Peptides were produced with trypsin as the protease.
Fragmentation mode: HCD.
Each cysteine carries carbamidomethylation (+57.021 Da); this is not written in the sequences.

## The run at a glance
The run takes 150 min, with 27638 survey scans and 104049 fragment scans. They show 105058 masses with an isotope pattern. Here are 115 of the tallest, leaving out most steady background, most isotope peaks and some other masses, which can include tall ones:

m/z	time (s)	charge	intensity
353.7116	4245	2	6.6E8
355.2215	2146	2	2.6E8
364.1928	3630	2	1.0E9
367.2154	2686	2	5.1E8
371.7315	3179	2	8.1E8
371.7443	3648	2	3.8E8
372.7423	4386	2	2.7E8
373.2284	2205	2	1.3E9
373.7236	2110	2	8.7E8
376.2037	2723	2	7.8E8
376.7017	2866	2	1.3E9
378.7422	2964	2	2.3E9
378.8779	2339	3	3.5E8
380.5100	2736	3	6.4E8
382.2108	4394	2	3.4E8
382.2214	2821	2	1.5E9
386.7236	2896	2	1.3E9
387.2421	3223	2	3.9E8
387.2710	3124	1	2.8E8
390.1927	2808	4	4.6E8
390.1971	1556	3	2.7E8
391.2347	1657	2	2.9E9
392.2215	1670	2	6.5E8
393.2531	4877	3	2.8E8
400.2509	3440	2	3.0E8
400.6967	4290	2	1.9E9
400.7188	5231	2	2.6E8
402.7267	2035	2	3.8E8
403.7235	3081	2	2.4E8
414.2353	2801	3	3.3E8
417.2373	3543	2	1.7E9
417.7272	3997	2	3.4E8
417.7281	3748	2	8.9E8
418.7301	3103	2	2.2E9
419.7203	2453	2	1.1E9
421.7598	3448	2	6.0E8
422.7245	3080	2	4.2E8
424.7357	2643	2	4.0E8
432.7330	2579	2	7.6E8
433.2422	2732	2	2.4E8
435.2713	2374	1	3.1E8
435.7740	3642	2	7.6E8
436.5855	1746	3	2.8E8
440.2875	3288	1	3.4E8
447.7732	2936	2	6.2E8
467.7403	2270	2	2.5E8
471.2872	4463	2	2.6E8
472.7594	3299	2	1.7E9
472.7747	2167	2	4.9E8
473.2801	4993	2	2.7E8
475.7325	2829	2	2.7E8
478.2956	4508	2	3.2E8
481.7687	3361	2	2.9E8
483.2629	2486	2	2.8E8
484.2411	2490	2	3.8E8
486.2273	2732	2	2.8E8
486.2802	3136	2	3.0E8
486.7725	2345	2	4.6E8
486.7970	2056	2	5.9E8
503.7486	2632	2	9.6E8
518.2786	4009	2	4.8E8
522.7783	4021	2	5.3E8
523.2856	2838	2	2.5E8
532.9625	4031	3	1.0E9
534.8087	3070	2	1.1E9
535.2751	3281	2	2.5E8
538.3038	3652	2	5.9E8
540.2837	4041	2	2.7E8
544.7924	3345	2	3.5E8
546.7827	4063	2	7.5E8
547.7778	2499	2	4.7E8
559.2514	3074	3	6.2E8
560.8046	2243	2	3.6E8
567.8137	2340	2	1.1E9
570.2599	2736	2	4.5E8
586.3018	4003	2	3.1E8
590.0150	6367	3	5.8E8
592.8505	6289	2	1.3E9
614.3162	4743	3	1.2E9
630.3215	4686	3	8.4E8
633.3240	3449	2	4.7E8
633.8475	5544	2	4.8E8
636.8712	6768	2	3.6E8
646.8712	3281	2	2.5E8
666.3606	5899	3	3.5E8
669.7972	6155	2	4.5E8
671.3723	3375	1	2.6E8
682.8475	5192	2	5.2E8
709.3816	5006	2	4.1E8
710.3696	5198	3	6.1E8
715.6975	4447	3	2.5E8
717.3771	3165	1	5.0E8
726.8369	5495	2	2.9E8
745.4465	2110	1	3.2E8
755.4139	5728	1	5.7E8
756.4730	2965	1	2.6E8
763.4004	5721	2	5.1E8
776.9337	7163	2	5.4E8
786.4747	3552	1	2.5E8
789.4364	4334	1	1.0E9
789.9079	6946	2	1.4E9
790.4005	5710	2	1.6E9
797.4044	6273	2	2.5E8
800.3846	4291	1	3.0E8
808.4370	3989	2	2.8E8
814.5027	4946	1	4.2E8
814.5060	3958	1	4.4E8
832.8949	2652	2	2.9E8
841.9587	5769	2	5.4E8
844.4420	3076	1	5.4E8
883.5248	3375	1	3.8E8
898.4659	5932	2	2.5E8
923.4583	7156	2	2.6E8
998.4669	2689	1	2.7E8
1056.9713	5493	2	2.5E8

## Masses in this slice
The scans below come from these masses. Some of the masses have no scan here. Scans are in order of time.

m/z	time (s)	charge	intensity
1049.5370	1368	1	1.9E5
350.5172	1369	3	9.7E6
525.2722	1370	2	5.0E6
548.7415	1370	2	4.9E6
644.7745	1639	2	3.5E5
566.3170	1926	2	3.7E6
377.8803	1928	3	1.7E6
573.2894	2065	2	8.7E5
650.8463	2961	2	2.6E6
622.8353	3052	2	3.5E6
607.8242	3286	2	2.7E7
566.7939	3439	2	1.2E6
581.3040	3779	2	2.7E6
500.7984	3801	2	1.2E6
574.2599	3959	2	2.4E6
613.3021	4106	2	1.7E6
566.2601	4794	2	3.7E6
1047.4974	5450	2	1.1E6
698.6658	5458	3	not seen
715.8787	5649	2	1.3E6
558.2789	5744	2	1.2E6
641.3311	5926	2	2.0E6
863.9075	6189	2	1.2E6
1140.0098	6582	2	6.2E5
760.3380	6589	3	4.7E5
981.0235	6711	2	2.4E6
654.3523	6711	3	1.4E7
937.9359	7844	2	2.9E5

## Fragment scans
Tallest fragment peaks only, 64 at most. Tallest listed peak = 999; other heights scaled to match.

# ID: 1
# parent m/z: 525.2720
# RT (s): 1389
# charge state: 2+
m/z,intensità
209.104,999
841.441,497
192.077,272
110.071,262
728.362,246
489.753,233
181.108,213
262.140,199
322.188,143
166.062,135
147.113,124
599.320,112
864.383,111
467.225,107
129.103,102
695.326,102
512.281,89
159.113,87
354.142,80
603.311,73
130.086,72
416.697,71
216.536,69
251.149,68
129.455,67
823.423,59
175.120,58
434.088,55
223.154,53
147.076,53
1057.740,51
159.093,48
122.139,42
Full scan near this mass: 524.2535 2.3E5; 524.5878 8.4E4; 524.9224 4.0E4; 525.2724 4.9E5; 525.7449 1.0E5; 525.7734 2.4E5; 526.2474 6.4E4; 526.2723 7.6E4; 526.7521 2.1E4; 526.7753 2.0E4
Leading candidate: AHIESHLDK
Confidence: secure
Ions assigned: 110.071 = imm. H | 129.103 = y1-H2O | 130.086 = y1-NH3 | 147.113 = y1 | 181.108 = a2 | 209.104 = b2 | 223.154 = HI-CO internal | 251.149 = HI internal | 262.140 = y2 | 322.188 = b3 | 354.142 = ESH internal | 467.225 = HIES internal | 489.753 = y8++ | 512.281 = y4 | 599.320 = y5 | 728.362 = y6 | 823.423 = y7-H2O | 841.441 = y7

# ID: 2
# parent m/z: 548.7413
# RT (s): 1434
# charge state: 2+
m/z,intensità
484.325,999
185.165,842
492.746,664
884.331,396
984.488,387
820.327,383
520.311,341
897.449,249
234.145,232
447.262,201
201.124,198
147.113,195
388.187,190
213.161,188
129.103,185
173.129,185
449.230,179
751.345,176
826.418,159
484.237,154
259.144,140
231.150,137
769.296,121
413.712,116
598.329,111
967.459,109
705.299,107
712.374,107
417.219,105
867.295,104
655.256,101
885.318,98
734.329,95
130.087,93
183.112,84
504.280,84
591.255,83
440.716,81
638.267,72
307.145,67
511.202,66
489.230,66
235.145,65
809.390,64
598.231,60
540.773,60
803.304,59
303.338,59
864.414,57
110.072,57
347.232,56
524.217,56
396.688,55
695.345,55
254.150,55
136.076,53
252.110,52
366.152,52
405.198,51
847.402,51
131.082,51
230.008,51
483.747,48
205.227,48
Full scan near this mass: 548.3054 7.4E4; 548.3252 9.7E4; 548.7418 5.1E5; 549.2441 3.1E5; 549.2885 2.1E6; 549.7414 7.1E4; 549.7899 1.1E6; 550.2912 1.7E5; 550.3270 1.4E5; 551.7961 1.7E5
Leading candidate: VIDNGSGM(ox)CK
Confidence: secure
Ions assigned: 129.103 = y1-H2O | 130.087 = y1-NH3 | 147.113 = y1 | 185.165 = a2 | 213.161 = b2 | 307.145 = y2 | 511.202 = y4 | 591.255 = y6-CH4SO | 598.231 = y5 | 655.256 = y6 | 705.299 = y7-CH4SO | 769.296 = y7 | 820.327 = y8-CH4SO | 867.295 = y8-NH3 | 884.331 = y8

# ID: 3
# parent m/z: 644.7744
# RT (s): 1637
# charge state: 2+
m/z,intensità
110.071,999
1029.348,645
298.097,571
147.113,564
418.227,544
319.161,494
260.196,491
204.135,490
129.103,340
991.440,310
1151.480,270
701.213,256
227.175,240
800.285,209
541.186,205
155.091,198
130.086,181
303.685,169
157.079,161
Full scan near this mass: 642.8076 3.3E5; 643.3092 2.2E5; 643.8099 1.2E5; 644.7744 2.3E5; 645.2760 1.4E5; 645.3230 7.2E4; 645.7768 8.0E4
Leading candidate: HCENCVNDIK
Confidence: secure
Ions assigned: 110.071 = imm. H | 129.103 = y1-H2O | 130.086 = y1-NH3 | 147.113 = y1 | 260.196 = y2 | 298.097 = b2 | 541.186 = b4 | 701.213 = b5 | 800.285 = b6 | 991.440 = y8 | 1029.348 = b8 | 1151.480 = y9

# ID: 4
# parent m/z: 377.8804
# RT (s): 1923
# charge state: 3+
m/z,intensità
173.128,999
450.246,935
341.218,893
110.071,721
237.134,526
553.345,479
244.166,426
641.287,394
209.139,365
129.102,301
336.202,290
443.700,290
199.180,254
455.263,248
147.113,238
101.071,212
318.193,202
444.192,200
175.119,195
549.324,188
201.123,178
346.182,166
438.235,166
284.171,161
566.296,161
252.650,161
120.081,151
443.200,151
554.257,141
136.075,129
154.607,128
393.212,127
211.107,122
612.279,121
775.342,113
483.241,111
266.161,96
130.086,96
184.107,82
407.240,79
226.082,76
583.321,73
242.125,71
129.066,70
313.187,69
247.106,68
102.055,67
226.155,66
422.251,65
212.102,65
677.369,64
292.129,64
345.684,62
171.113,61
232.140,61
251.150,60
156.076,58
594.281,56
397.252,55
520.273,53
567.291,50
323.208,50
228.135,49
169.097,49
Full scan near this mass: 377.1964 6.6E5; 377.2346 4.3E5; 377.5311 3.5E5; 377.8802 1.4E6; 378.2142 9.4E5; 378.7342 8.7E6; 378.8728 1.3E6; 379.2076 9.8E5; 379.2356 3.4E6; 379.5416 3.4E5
Leading candidate: HVVNVQNPPK
Confidence: secure
Ions assigned: 101.071 = imm. Q | 110.071 = imm. H | 129.102 = y1-H2O | 130.086 = y1-NH3 | 147.113 = y1 | 171.113 = y3++ | 184.107 = NP-CO internal | 209.139 = a2 | 212.102 = NP internal | 226.155 = y2-H2O | 228.135 = y4++ | 237.134 = b2 | 244.166 = y2 | 313.187 = VVN internal | 318.193 = b3-H2O | 323.208 = y3-H2O | 336.202 = b3 | 341.218 = y3 | 422.251 = a4 | 438.235 = y4-NH3 | 450.246 = b4 | 455.263 = y4 | 566.296 = y5-NH3 | 583.321 = y5 | 677.369 = b6

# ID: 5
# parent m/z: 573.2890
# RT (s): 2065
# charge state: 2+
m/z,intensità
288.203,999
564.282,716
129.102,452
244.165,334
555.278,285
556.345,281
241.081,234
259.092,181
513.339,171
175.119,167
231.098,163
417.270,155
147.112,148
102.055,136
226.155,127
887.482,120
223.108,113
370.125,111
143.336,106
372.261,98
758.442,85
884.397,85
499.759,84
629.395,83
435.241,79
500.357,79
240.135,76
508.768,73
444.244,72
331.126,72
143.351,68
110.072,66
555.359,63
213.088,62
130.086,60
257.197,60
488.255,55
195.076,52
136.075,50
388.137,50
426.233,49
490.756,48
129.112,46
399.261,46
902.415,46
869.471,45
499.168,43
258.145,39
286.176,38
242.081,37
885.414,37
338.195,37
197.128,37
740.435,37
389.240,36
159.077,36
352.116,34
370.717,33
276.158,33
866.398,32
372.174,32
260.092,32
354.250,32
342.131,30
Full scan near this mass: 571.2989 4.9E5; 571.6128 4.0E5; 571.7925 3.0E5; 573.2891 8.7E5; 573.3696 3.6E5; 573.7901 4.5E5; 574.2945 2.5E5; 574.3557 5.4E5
Leading candidate: EEEEEKKPK
Confidence: secure
Ions assigned: 102.055 = a1 | 129.102 = y1-H2O | 130.086 = y1-NH3 | 147.112 = y1 | 226.155 = y2-H2O | 231.098 = a2 | 240.135 = EK-H2O internal | 241.081 = b2-H2O | 244.165 = y2 | 257.197 = KK internal | 258.145 = EK internal | 259.092 = b2 | 354.250 = y3-H2O | 370.125 = b3-H2O | 370.717 = y6-H2O++ | 372.261 = y3 | 388.137 = b3 | 435.241 = y7-H2O++ | 444.244 = y7++ | 499.168 = b4-H2O | 499.759 = y8-H2O++ | 500.357 = y4 | 508.768 = y8++ | 564.282 = prec-H2O++ | 629.395 = y5 | 740.435 = y6-H2O | 758.442 = y6 | 869.471 = y7-H2O | 884.397 = b7-H2O | 887.482 = y7 | 902.415 = b7

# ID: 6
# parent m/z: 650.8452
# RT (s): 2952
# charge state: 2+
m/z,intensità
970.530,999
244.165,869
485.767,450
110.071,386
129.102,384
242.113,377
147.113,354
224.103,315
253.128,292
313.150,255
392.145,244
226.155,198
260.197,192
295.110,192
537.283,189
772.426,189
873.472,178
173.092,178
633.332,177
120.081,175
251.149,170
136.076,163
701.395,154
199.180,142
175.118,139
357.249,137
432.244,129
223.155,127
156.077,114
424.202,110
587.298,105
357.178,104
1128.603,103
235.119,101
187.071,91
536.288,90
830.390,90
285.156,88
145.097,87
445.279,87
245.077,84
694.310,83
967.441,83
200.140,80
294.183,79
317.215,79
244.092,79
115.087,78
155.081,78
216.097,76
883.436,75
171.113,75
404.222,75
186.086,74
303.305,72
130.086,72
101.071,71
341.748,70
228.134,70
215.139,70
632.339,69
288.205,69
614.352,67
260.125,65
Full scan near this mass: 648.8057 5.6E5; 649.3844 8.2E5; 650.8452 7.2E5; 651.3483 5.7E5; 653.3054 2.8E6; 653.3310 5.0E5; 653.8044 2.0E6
Leading candidate: ATSAPTANAANALK
Confidence: secure
Ions assigned: 129.102 = y1-H2O | 130.086 = y1-NH3 | 145.097 = a2 | 147.113 = y1 | 155.081 = b2-H2O | 173.092 = b2 | 242.113 = b3-H2O | 260.125 = b3 | 260.197 = y2 | 313.150 = b4-H2O | 357.178 = TSAP internal | 445.279 = y4 | 485.767 = y10++ | 701.395 = y7 | 772.426 = y8 | 873.472 = y9 | 970.530 = y10 | 1128.603 = y12

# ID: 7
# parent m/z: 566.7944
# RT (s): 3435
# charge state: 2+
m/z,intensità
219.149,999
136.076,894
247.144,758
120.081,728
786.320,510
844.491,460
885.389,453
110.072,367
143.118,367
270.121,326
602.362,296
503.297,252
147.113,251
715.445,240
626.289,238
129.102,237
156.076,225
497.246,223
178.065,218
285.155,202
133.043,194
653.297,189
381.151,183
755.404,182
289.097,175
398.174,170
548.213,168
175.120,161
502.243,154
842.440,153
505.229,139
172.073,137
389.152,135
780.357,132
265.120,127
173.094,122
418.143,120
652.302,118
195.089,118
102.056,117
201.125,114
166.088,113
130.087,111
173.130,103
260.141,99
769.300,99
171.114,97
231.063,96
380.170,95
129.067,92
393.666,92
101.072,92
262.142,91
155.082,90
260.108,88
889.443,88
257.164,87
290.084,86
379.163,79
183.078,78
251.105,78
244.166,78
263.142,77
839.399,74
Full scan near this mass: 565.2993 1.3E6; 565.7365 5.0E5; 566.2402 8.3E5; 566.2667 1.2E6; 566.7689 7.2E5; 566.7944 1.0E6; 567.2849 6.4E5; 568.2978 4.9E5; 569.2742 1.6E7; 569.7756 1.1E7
Leading candidate: CQELVTNIR
Confidence: favoured
Ions assigned: 101.072 = imm. Q | 102.056 = imm. E | 133.043 = a1 | 175.120 = y1 | 289.097 = b2 | 418.143 = b3 | 503.297 = y4 | 602.362 = y5 | 715.445 = y6 | 844.491 = y7

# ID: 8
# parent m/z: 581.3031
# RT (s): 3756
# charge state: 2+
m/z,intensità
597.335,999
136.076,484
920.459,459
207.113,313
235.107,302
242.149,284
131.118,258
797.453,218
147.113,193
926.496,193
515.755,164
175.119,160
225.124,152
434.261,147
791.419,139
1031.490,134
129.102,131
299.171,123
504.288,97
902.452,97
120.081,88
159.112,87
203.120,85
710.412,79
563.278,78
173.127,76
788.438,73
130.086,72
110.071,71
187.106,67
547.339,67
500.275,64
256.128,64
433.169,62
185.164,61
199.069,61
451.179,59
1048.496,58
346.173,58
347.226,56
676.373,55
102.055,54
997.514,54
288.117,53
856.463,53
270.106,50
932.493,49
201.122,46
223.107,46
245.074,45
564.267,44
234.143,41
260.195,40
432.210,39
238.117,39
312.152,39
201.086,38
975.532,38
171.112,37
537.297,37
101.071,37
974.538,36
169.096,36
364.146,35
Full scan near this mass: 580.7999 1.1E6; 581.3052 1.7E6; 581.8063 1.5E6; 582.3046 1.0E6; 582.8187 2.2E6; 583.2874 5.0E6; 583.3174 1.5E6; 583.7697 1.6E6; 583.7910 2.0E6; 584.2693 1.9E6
Leading candidate: LQEDEISSLK
Confidence: secure
Ions assigned: 101.071 = imm. Q | 102.055 = imm. E | 129.102 = y1-H2O | 130.086 = y1-NH3 | 147.113 = y1 | 225.124 = b2-NH3 | 242.149 = b2 | 260.195 = y2 | 347.226 = y3 | 434.261 = y4 | 515.755 = y9-H2O++ | 547.339 = y5 | 791.419 = y7 | 902.452 = y8-H2O | 920.459 = y8 | 1031.490 = y9-NH3 | 1048.496 = y9
Further peaks fit a co-eluting peptide: YAESLPPVER, charge 2, m/z 580.80; its peaks: 175.119 = y1 | 235.107 = b2 | 451.179 = b4 | 564.267 = b5 | 597.335 = y5 | 797.453 = y7 | 926.496 = y8

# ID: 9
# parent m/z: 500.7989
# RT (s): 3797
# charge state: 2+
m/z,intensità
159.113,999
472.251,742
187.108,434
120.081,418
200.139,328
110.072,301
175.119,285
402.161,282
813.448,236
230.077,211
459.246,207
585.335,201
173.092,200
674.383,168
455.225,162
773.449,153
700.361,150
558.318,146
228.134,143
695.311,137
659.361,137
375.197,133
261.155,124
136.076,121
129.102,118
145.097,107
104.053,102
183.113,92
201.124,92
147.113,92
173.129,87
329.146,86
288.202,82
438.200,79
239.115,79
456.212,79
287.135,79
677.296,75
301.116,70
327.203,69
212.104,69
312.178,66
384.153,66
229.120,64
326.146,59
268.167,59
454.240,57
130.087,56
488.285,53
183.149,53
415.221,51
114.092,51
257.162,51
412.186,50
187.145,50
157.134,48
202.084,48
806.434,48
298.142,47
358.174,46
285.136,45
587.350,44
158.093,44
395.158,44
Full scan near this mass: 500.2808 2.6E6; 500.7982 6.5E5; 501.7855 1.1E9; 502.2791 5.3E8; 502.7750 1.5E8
Leading candidate: NLVSVINNK
Confidence: probable
Ions assigned: 129.102 = y1-H2O | 130.087 = y1-NH3 | 147.113 = y1 | 200.139 = a2 | 228.134 = b2 | 261.155 = y2 | 327.203 = b3 | 358.174 = y3-NH3 | 375.197 = y3 | 488.285 = y4 | 587.350 = y5 | 674.383 = y6 | 773.449 = y7

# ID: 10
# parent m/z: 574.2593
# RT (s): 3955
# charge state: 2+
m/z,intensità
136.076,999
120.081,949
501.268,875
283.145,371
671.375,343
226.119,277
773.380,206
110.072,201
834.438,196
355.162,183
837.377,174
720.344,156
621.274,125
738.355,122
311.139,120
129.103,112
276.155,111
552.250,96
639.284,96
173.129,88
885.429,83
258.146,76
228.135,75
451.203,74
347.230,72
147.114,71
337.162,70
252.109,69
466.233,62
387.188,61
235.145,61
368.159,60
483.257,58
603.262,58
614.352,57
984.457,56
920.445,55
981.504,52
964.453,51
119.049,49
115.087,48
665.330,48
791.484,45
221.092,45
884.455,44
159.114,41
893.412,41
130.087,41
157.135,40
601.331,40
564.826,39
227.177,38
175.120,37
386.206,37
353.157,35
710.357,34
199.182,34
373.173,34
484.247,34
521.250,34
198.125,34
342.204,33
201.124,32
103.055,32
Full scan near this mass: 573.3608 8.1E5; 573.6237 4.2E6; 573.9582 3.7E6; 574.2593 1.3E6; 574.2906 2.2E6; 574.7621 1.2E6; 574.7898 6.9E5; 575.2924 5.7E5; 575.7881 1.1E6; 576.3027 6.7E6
Leading candidate: YFGDIEM(ox)TR
Confidence: secure
Ions assigned: 120.081 = imm. F | 136.076 = imm. Y | 175.120 = y1 | 283.145 = a2 | 311.139 = b2 | 368.159 = b3 | 552.250 = y4 | 601.331 = y5-CH4SO | 665.330 = y5 | 773.380 = y7-CH4SO | 837.377 = y7 | 920.445 = y8-CH4SO | 984.457 = y8

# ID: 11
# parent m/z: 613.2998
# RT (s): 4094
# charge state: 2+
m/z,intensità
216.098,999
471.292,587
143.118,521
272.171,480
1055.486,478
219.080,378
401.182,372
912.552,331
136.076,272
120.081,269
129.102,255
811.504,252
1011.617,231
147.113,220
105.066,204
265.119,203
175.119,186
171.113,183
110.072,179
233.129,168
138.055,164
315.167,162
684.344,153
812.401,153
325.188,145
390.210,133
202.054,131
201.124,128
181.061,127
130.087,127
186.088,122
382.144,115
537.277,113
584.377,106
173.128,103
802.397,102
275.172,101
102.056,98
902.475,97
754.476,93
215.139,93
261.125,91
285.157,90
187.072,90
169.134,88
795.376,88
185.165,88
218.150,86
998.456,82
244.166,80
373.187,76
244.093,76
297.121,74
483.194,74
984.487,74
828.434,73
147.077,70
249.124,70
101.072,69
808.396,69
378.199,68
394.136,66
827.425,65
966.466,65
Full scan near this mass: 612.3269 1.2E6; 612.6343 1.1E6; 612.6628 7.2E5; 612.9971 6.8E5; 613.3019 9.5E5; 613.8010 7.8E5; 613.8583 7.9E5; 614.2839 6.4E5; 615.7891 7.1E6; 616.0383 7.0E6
Leading candidate: AVGGEQFFSQR
Confidence: secure
Ions assigned: 101.072 = imm. Q | 102.056 = imm. E | 120.081 = imm. F | 143.118 = a2 | 171.113 = b2 | 175.119 = y1 | 244.093 = GGE internal | 285.157 = b4 | 373.187 = y3-NH3 | 390.210 = y3 | 537.277 = y4 | 684.344 = y5 | 795.376 = y6-NH3 | 812.401 = y6 | 998.456 = y8 | 1055.486 = y9

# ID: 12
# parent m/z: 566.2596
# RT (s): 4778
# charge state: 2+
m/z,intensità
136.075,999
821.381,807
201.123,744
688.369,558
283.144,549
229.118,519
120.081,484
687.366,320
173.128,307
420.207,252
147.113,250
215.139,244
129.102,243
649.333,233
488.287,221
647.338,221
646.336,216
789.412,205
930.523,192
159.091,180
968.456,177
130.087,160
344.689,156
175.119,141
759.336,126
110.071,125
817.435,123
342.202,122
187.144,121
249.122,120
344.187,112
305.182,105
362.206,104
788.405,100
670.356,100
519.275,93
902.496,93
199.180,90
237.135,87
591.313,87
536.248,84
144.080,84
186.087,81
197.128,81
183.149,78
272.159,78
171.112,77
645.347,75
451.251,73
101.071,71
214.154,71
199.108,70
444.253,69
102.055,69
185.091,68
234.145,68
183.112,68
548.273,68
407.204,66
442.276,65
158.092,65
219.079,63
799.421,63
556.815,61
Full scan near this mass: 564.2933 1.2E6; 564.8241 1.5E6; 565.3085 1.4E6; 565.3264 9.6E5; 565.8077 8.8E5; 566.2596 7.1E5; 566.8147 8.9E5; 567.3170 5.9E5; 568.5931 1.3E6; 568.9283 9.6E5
Compared with scan 10, this peptide measures about 16.00 Da lighter. Shared peaks include that scan's y1. Moved by the same mass: scan 10's y4 to 536.248, y5 to 649.333, y7 to 821.381, y8 to 968.456.
Leading candidate: YFGDIEMTR
Confidence: secure
Ions assigned: 102.055 = imm. E | 120.081 = imm. F | 136.075 = imm. Y | 158.092 = y1-NH3 | 175.119 = y1 | 283.144 = a2 | 407.204 = y3 | 536.248 = y4 | 649.333 = y5 | 821.381 = y7 | 968.456 = y8

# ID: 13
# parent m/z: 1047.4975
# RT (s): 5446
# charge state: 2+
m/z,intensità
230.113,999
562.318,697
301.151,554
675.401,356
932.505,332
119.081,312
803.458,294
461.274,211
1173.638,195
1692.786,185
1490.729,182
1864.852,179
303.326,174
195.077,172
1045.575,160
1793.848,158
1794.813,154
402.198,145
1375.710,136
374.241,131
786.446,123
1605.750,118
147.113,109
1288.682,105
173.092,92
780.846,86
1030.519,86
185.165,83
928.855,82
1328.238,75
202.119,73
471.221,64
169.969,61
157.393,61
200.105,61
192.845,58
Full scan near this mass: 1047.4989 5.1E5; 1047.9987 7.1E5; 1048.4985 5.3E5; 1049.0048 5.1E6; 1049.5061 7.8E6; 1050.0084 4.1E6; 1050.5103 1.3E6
Leading candidate: TQATSDDSDQLEQITSNLK
Confidence: secure
Ions assigned: 147.113 = y1 | 173.092 = AT internal | 202.119 = a2 | 230.113 = b2 | 301.151 = b3 | 374.241 = y3 | 402.198 = b4 | 461.274 = y4 | 471.221 = b5-H2O | 562.318 = y5 | 675.401 = y6 | 786.446 = y7-NH3 | 803.458 = y7 | 932.505 = y8 | 1045.575 = y9 | 1173.638 = y10 | 1288.682 = y11 | 1375.710 = y12 | 1490.729 = y13 | 1605.750 = y14 | 1692.786 = y15 | 1793.848 = y16 | 1864.852 = y17

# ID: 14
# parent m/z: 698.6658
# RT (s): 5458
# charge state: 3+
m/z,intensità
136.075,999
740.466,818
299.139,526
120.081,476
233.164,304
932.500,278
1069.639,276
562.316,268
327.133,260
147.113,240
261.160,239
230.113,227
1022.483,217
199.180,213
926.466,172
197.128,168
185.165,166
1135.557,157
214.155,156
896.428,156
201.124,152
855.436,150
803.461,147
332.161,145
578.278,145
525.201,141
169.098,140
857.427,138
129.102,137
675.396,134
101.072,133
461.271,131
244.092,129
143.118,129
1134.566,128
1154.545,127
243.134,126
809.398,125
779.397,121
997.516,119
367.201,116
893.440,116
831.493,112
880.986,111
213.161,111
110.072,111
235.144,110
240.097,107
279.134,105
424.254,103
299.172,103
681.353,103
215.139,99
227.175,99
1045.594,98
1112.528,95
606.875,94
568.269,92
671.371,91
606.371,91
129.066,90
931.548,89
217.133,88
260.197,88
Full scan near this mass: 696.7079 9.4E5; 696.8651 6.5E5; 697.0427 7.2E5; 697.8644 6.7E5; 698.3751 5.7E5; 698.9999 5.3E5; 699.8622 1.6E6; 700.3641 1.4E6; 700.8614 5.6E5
Same neutral mass as scan 13, in a different charge state and at about the same time. Shared peaks include scan 13's b2, y1, y4, y5, y6, y7, y8 and y9.
Leading candidate: TQATSDDSDQLEQITSNLK
Confidence: probable
Ions assigned: 101.072 = imm. Q | 129.102 = y1-H2O | 147.113 = y1 | 230.113 = b2 | 260.197 = y2 | 461.271 = y4 | 562.316 = y5 | 675.396 = y6 | 803.461 = y7 | 932.500 = y8 | 1045.594 = y9

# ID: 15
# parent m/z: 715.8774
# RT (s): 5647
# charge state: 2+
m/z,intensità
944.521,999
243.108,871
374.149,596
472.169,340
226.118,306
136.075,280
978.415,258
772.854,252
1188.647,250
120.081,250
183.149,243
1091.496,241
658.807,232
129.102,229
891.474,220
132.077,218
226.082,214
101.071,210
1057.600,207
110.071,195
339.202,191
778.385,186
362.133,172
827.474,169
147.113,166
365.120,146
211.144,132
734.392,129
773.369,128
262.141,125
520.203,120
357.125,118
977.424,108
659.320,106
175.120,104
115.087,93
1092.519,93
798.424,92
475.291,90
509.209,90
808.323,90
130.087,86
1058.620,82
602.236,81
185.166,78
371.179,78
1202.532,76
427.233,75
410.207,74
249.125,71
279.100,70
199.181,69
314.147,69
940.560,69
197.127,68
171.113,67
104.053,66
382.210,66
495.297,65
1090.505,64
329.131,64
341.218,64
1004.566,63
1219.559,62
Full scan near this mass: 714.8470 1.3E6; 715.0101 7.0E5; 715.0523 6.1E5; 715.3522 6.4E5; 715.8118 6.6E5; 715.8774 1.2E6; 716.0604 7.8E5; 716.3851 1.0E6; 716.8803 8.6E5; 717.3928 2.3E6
Leading candidate: NQMLPICVSQLK
Confidence: secure
Ions assigned: 101.071 = imm. Q | 104.053 = imm. M | 129.102 = y1-H2O | 130.087 = y1-NH3 | 147.113 = y1 | 226.082 = b2-NH3 | 243.108 = b2 | 357.125 = b3-NH3 | 374.149 = b3 | 475.291 = y4 | 734.392 = y6 | 944.521 = y8 | 1057.600 = y9 | 1188.647 = y10

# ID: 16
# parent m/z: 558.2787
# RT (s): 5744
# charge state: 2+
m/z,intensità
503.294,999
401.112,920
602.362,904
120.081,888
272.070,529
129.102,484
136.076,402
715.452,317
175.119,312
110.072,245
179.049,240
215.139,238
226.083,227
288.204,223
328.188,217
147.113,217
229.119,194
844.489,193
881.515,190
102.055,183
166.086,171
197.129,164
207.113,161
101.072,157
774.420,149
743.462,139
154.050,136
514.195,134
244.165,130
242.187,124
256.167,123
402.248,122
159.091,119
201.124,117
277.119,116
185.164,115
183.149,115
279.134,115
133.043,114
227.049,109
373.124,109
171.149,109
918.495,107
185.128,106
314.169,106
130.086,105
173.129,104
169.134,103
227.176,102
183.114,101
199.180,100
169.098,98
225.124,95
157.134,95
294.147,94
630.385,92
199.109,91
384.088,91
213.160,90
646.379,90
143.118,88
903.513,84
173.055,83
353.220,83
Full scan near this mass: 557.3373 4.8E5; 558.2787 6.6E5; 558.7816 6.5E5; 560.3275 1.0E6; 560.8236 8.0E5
Leading candidate: CQ(-nh3)ELVTNIR
Confidence: probable
Ions assigned: 102.055 = imm. E | 133.043 = a1 | 175.119 = y1 | 272.070 = b2 | 288.204 = y2 | 384.088 = b3-NH3 | 401.112 = b3 | 402.248 = y3 | 503.294 = y4 | 514.195 = b4 | 602.362 = y5 | 715.452 = y6 | 844.489 = y7

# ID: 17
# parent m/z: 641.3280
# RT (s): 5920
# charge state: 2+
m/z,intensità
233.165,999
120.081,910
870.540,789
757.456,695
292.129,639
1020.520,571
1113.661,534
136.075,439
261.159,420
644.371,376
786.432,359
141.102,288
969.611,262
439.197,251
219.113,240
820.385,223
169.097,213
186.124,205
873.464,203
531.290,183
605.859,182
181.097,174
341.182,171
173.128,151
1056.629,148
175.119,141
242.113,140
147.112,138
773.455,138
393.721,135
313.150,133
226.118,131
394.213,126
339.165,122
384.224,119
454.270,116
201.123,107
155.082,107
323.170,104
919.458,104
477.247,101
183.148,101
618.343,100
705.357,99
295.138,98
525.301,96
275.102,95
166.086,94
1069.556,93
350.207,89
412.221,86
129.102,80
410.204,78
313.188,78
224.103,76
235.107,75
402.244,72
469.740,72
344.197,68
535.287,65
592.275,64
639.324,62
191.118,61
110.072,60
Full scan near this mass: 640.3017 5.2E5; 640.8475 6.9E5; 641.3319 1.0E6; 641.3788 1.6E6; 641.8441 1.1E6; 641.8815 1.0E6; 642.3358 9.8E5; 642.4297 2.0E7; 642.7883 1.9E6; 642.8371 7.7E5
Leading candidate: IFTVDLDGCIK as its M+1 isotope
Confidence: probable
Ions assigned: 120.081 = imm. F | 129.102 = y1-H2O | 147.112 = y1 | 233.165 = a2 | 261.159 = b2 | 344.197 = b3-H2O | 477.247 = y4 | 592.275 = y5 | 705.357 = y6 | 820.385 = y7 | 919.458 = y8

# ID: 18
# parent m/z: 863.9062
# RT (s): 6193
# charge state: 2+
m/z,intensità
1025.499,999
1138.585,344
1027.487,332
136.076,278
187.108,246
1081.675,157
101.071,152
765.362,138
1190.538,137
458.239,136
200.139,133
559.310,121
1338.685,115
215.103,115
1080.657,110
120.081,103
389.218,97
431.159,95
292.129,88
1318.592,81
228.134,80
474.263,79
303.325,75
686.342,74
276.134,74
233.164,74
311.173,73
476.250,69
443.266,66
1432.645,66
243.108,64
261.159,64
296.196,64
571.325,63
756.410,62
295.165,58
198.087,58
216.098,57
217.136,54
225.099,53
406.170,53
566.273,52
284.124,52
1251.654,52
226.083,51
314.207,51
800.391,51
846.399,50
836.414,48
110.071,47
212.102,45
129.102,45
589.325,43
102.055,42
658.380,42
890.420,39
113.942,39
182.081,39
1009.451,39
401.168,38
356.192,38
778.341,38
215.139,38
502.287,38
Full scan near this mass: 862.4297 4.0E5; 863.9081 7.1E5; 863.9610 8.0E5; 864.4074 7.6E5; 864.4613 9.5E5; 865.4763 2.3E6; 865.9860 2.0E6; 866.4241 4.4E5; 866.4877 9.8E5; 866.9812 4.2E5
Leading candidate: DVEGLNHVYYQNLY
Confidence: secure
Ions assigned: 101.071 = imm. Q | 102.055 = imm. E | 110.071 = imm. H | 136.076 = imm. Y | 182.081 = y1 | 187.108 = a2 | 215.103 = b2 | 295.165 = y2 | 356.192 = QNL internal | 401.168 = b4 | 406.170 = YQN internal | 765.362 = b7 | 846.399 = b8-H2O | 1027.487 = b9 | 1190.538 = b10 | 1318.592 = b11 | 1432.645 = b12

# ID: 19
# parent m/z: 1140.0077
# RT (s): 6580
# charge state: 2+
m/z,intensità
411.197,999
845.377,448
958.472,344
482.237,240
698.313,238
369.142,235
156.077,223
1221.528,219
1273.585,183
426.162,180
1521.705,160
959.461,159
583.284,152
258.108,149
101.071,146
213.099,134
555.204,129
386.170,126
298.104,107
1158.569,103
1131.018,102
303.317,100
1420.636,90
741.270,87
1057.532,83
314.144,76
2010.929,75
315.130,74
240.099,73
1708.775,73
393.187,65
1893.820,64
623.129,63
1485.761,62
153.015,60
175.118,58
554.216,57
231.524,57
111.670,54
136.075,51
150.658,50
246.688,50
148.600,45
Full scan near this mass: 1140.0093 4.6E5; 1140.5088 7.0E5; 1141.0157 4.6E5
Leading candidate: QEQGEGETFDTVIFDTAPTGH
Confidence: secure
Ions assigned: 101.071 = a1 | 156.077 = y1 | 213.099 = y2 | 240.099 = b2-H2O | 258.108 = b2 | 314.144 = y3 | 315.130 = EQG internal | 369.142 = b3-NH3 | 386.170 = b3 | 393.187 = y4-H2O | 411.197 = y4 | 426.162 = b4-NH3 | 482.237 = y5 | 554.216 = b5-H2O | 555.204 = b5-NH3 | 583.284 = y6 | 698.313 = y7 | 741.270 = b7-NH3 | 845.377 = y8 | 958.472 = y9 | 1057.532 = y10 | 1131.018 = prec-H2O++ | 1158.569 = y11 | 1273.585 = y12 | 1521.705 = y14 | 1893.820 = y18

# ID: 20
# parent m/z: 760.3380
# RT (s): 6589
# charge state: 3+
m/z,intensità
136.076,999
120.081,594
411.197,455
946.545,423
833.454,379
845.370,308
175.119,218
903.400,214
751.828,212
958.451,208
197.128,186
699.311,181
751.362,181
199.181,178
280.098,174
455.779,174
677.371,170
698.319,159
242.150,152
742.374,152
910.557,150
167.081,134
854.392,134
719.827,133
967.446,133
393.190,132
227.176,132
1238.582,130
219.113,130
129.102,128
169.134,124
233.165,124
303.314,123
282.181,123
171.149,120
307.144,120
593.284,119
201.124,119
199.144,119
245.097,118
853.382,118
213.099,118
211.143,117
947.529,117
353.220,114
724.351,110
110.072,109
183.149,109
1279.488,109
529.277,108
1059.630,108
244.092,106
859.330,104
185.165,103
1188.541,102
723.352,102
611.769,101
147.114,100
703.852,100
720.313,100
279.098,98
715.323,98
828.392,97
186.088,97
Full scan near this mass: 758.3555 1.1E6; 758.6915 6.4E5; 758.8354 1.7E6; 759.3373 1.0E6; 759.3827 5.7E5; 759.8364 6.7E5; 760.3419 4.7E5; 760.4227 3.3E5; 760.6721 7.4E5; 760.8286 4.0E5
The same neutral mass as scan 19, in a different charge state and at about the same time. Shared peaks include scan 19's y2, y4, y7, y8 and y9.
Leading candidate: QEQGEGETFDTVIFDTAPTGH
Confidence: probable
Ions assigned: 110.072 = imm. H | 120.081 = imm. F | 213.099 = y2 | 244.092 = GEG internal | 393.190 = y4-H2O | 411.197 = y4 | 529.277 = y10++ | 698.319 = y7 | 845.370 = y8 | 854.392 = y16++ | 859.330 = b8 | 958.451 = y9

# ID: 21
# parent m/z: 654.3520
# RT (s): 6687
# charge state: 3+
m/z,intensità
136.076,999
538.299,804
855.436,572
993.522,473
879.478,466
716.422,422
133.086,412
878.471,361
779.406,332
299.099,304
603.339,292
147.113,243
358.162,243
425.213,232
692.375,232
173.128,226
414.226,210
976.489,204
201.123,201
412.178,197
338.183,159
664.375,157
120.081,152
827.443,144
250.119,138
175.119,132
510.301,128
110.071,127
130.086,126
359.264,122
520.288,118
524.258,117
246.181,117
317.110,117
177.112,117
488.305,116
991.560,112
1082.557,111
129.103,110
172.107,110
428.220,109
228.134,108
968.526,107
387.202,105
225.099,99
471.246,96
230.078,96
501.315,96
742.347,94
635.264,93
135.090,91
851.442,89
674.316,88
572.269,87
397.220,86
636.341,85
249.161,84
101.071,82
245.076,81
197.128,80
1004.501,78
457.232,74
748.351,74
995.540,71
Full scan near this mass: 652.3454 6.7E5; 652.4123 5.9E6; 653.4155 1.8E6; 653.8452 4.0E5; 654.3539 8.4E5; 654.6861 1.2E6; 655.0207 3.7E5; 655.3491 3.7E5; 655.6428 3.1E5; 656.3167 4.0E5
Leading candidate: TVSHIPGYINYLDELVK
Confidence: secure
Ions assigned: 110.071 = imm. H | 129.103 = y1-H2O | 130.086 = y1-NH3 | 136.076 = imm. Y | 147.113 = y1 | 173.128 = a2 | 201.123 = b2 | 225.099 = SH internal | 228.134 = IN internal | 245.076 = DE internal | 246.181 = y2 | 338.183 = SHI internal | 358.162 = LDE internal | 359.264 = y3 | 397.220 = a4 | 425.213 = b4 | 428.220 = b8++ | 457.232 = DELV internal | 471.246 = LDEL internal | 488.305 = y4 | 510.301 = a5 | 520.288 = b5-H2O | 538.299 = b5 | 603.339 = y5 | 664.375 = a7 | 692.375 = b7 | 716.422 = y6 | 827.443 = a8 | 855.436 = b8 | 879.478 = y7 | 968.526 = b9 | 976.489 = y8-NH3 | 993.522 = y8 | 1082.557 = b10

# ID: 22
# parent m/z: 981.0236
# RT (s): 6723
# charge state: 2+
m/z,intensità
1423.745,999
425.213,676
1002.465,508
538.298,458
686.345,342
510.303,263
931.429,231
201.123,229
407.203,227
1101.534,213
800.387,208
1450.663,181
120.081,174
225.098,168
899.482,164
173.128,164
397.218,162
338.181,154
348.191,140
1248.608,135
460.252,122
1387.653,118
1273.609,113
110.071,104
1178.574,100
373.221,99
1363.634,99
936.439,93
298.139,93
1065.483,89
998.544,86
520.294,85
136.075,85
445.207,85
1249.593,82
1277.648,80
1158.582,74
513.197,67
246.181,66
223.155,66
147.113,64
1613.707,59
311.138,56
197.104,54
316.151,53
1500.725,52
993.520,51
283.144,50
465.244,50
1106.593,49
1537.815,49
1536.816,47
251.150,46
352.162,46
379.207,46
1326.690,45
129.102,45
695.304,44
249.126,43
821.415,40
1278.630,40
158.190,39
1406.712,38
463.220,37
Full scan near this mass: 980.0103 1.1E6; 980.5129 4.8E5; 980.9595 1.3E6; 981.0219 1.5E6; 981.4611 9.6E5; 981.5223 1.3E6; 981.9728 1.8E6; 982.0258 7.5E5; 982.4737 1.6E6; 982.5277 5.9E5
The same neutral mass as scan 21, in a different charge state. The peaks in common include scan 21's b2, b4, b5, y1, y2 and y8.
Leading candidate: TVSHIPGYINYLDELVK
Confidence: secure
Ions assigned: 110.071 = imm. H | 129.102 = y1-H2O | 136.075 = imm. Y | 147.113 = y1 | 173.128 = a2 | 201.123 = b2 | 246.181 = y2 | 338.181 = SHI internal | 397.218 = a4 | 407.203 = b4-H2O | 425.213 = b4 | 510.303 = a5 | 538.298 = b5 | 993.520 = y8 | 1326.690 = y11 | 1406.712 = y12-NH3 | 1423.745 = y12 | 1536.816 = y13 | 1537.815 = y13 isotope

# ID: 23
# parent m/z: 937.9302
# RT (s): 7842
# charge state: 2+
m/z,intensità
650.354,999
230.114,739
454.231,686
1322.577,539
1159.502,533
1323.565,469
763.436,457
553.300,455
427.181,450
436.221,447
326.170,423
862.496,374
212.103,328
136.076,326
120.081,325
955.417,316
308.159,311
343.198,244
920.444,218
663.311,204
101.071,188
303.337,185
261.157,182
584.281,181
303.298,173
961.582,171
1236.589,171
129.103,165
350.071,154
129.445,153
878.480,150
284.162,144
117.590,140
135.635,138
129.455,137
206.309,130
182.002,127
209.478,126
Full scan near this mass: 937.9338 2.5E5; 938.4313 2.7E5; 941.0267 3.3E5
Leading candidate: (pyro)-QITQVYGFYEECLNK
Confidence: secure
Ions assigned: 101.071 = imm. Q | 120.081 = imm. F | 129.103 = y1-H2O | 136.076 = imm. Y | 212.103 = TQ-H2O internal | 230.114 = TQ internal | 261.157 = y2 | 308.159 = b3-H2O | 326.170 = b3 | 343.198 = ITQ internal | 436.221 = b4-H2O | 454.231 = b4 | 553.300 = b5 | 663.311 = y5 | 920.444 = b8 | 955.417 = y7 | 1159.502 = y9 | 1322.577 = y10 | 1323.565 = b11-H2O

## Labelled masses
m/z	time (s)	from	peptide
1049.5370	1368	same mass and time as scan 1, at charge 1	AHIESHLDK
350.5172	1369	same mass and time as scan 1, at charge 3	AHIESHLDK
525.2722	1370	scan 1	AHIESHLDK
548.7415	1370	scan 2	VIDNGSGM(ox)CK
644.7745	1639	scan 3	HCENCVNDIK
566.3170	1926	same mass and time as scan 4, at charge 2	HVVNVQNPPK
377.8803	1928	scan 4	HVVNVQNPPK
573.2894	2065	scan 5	EEEEEKKPK
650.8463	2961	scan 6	ATSAPTANAANALK
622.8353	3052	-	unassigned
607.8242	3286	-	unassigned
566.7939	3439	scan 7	CQELVTNIR (uncertain)
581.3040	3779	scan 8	LQEDEISSLK
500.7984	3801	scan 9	NLVSVINNK
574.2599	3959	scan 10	YFGDIEM(ox)TR
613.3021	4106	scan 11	AVGGEQFFSQR
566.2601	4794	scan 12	YFGDIEMTR
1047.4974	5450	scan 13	TQATSDDSDQLEQITSNLK
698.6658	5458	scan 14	TQATSDDSDQLEQITSNLK
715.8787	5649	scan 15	NQMLPICVSQLK
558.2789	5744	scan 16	CQ(-nh3)ELVTNIR
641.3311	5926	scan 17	IFTVDLDGCIK as its M+1 isotope
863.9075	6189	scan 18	DVEGLNHVYYQNLY
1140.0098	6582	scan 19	QEQGEGETFDTVIFDTAPTGH
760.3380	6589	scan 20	QEQGEGETFDTVIFDTAPTGH
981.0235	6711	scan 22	TVSHIPGYINYLDELVK
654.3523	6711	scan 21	TVSHIPGYINYLDELVK
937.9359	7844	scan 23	(pyro)-QITQVYGFYEECLNK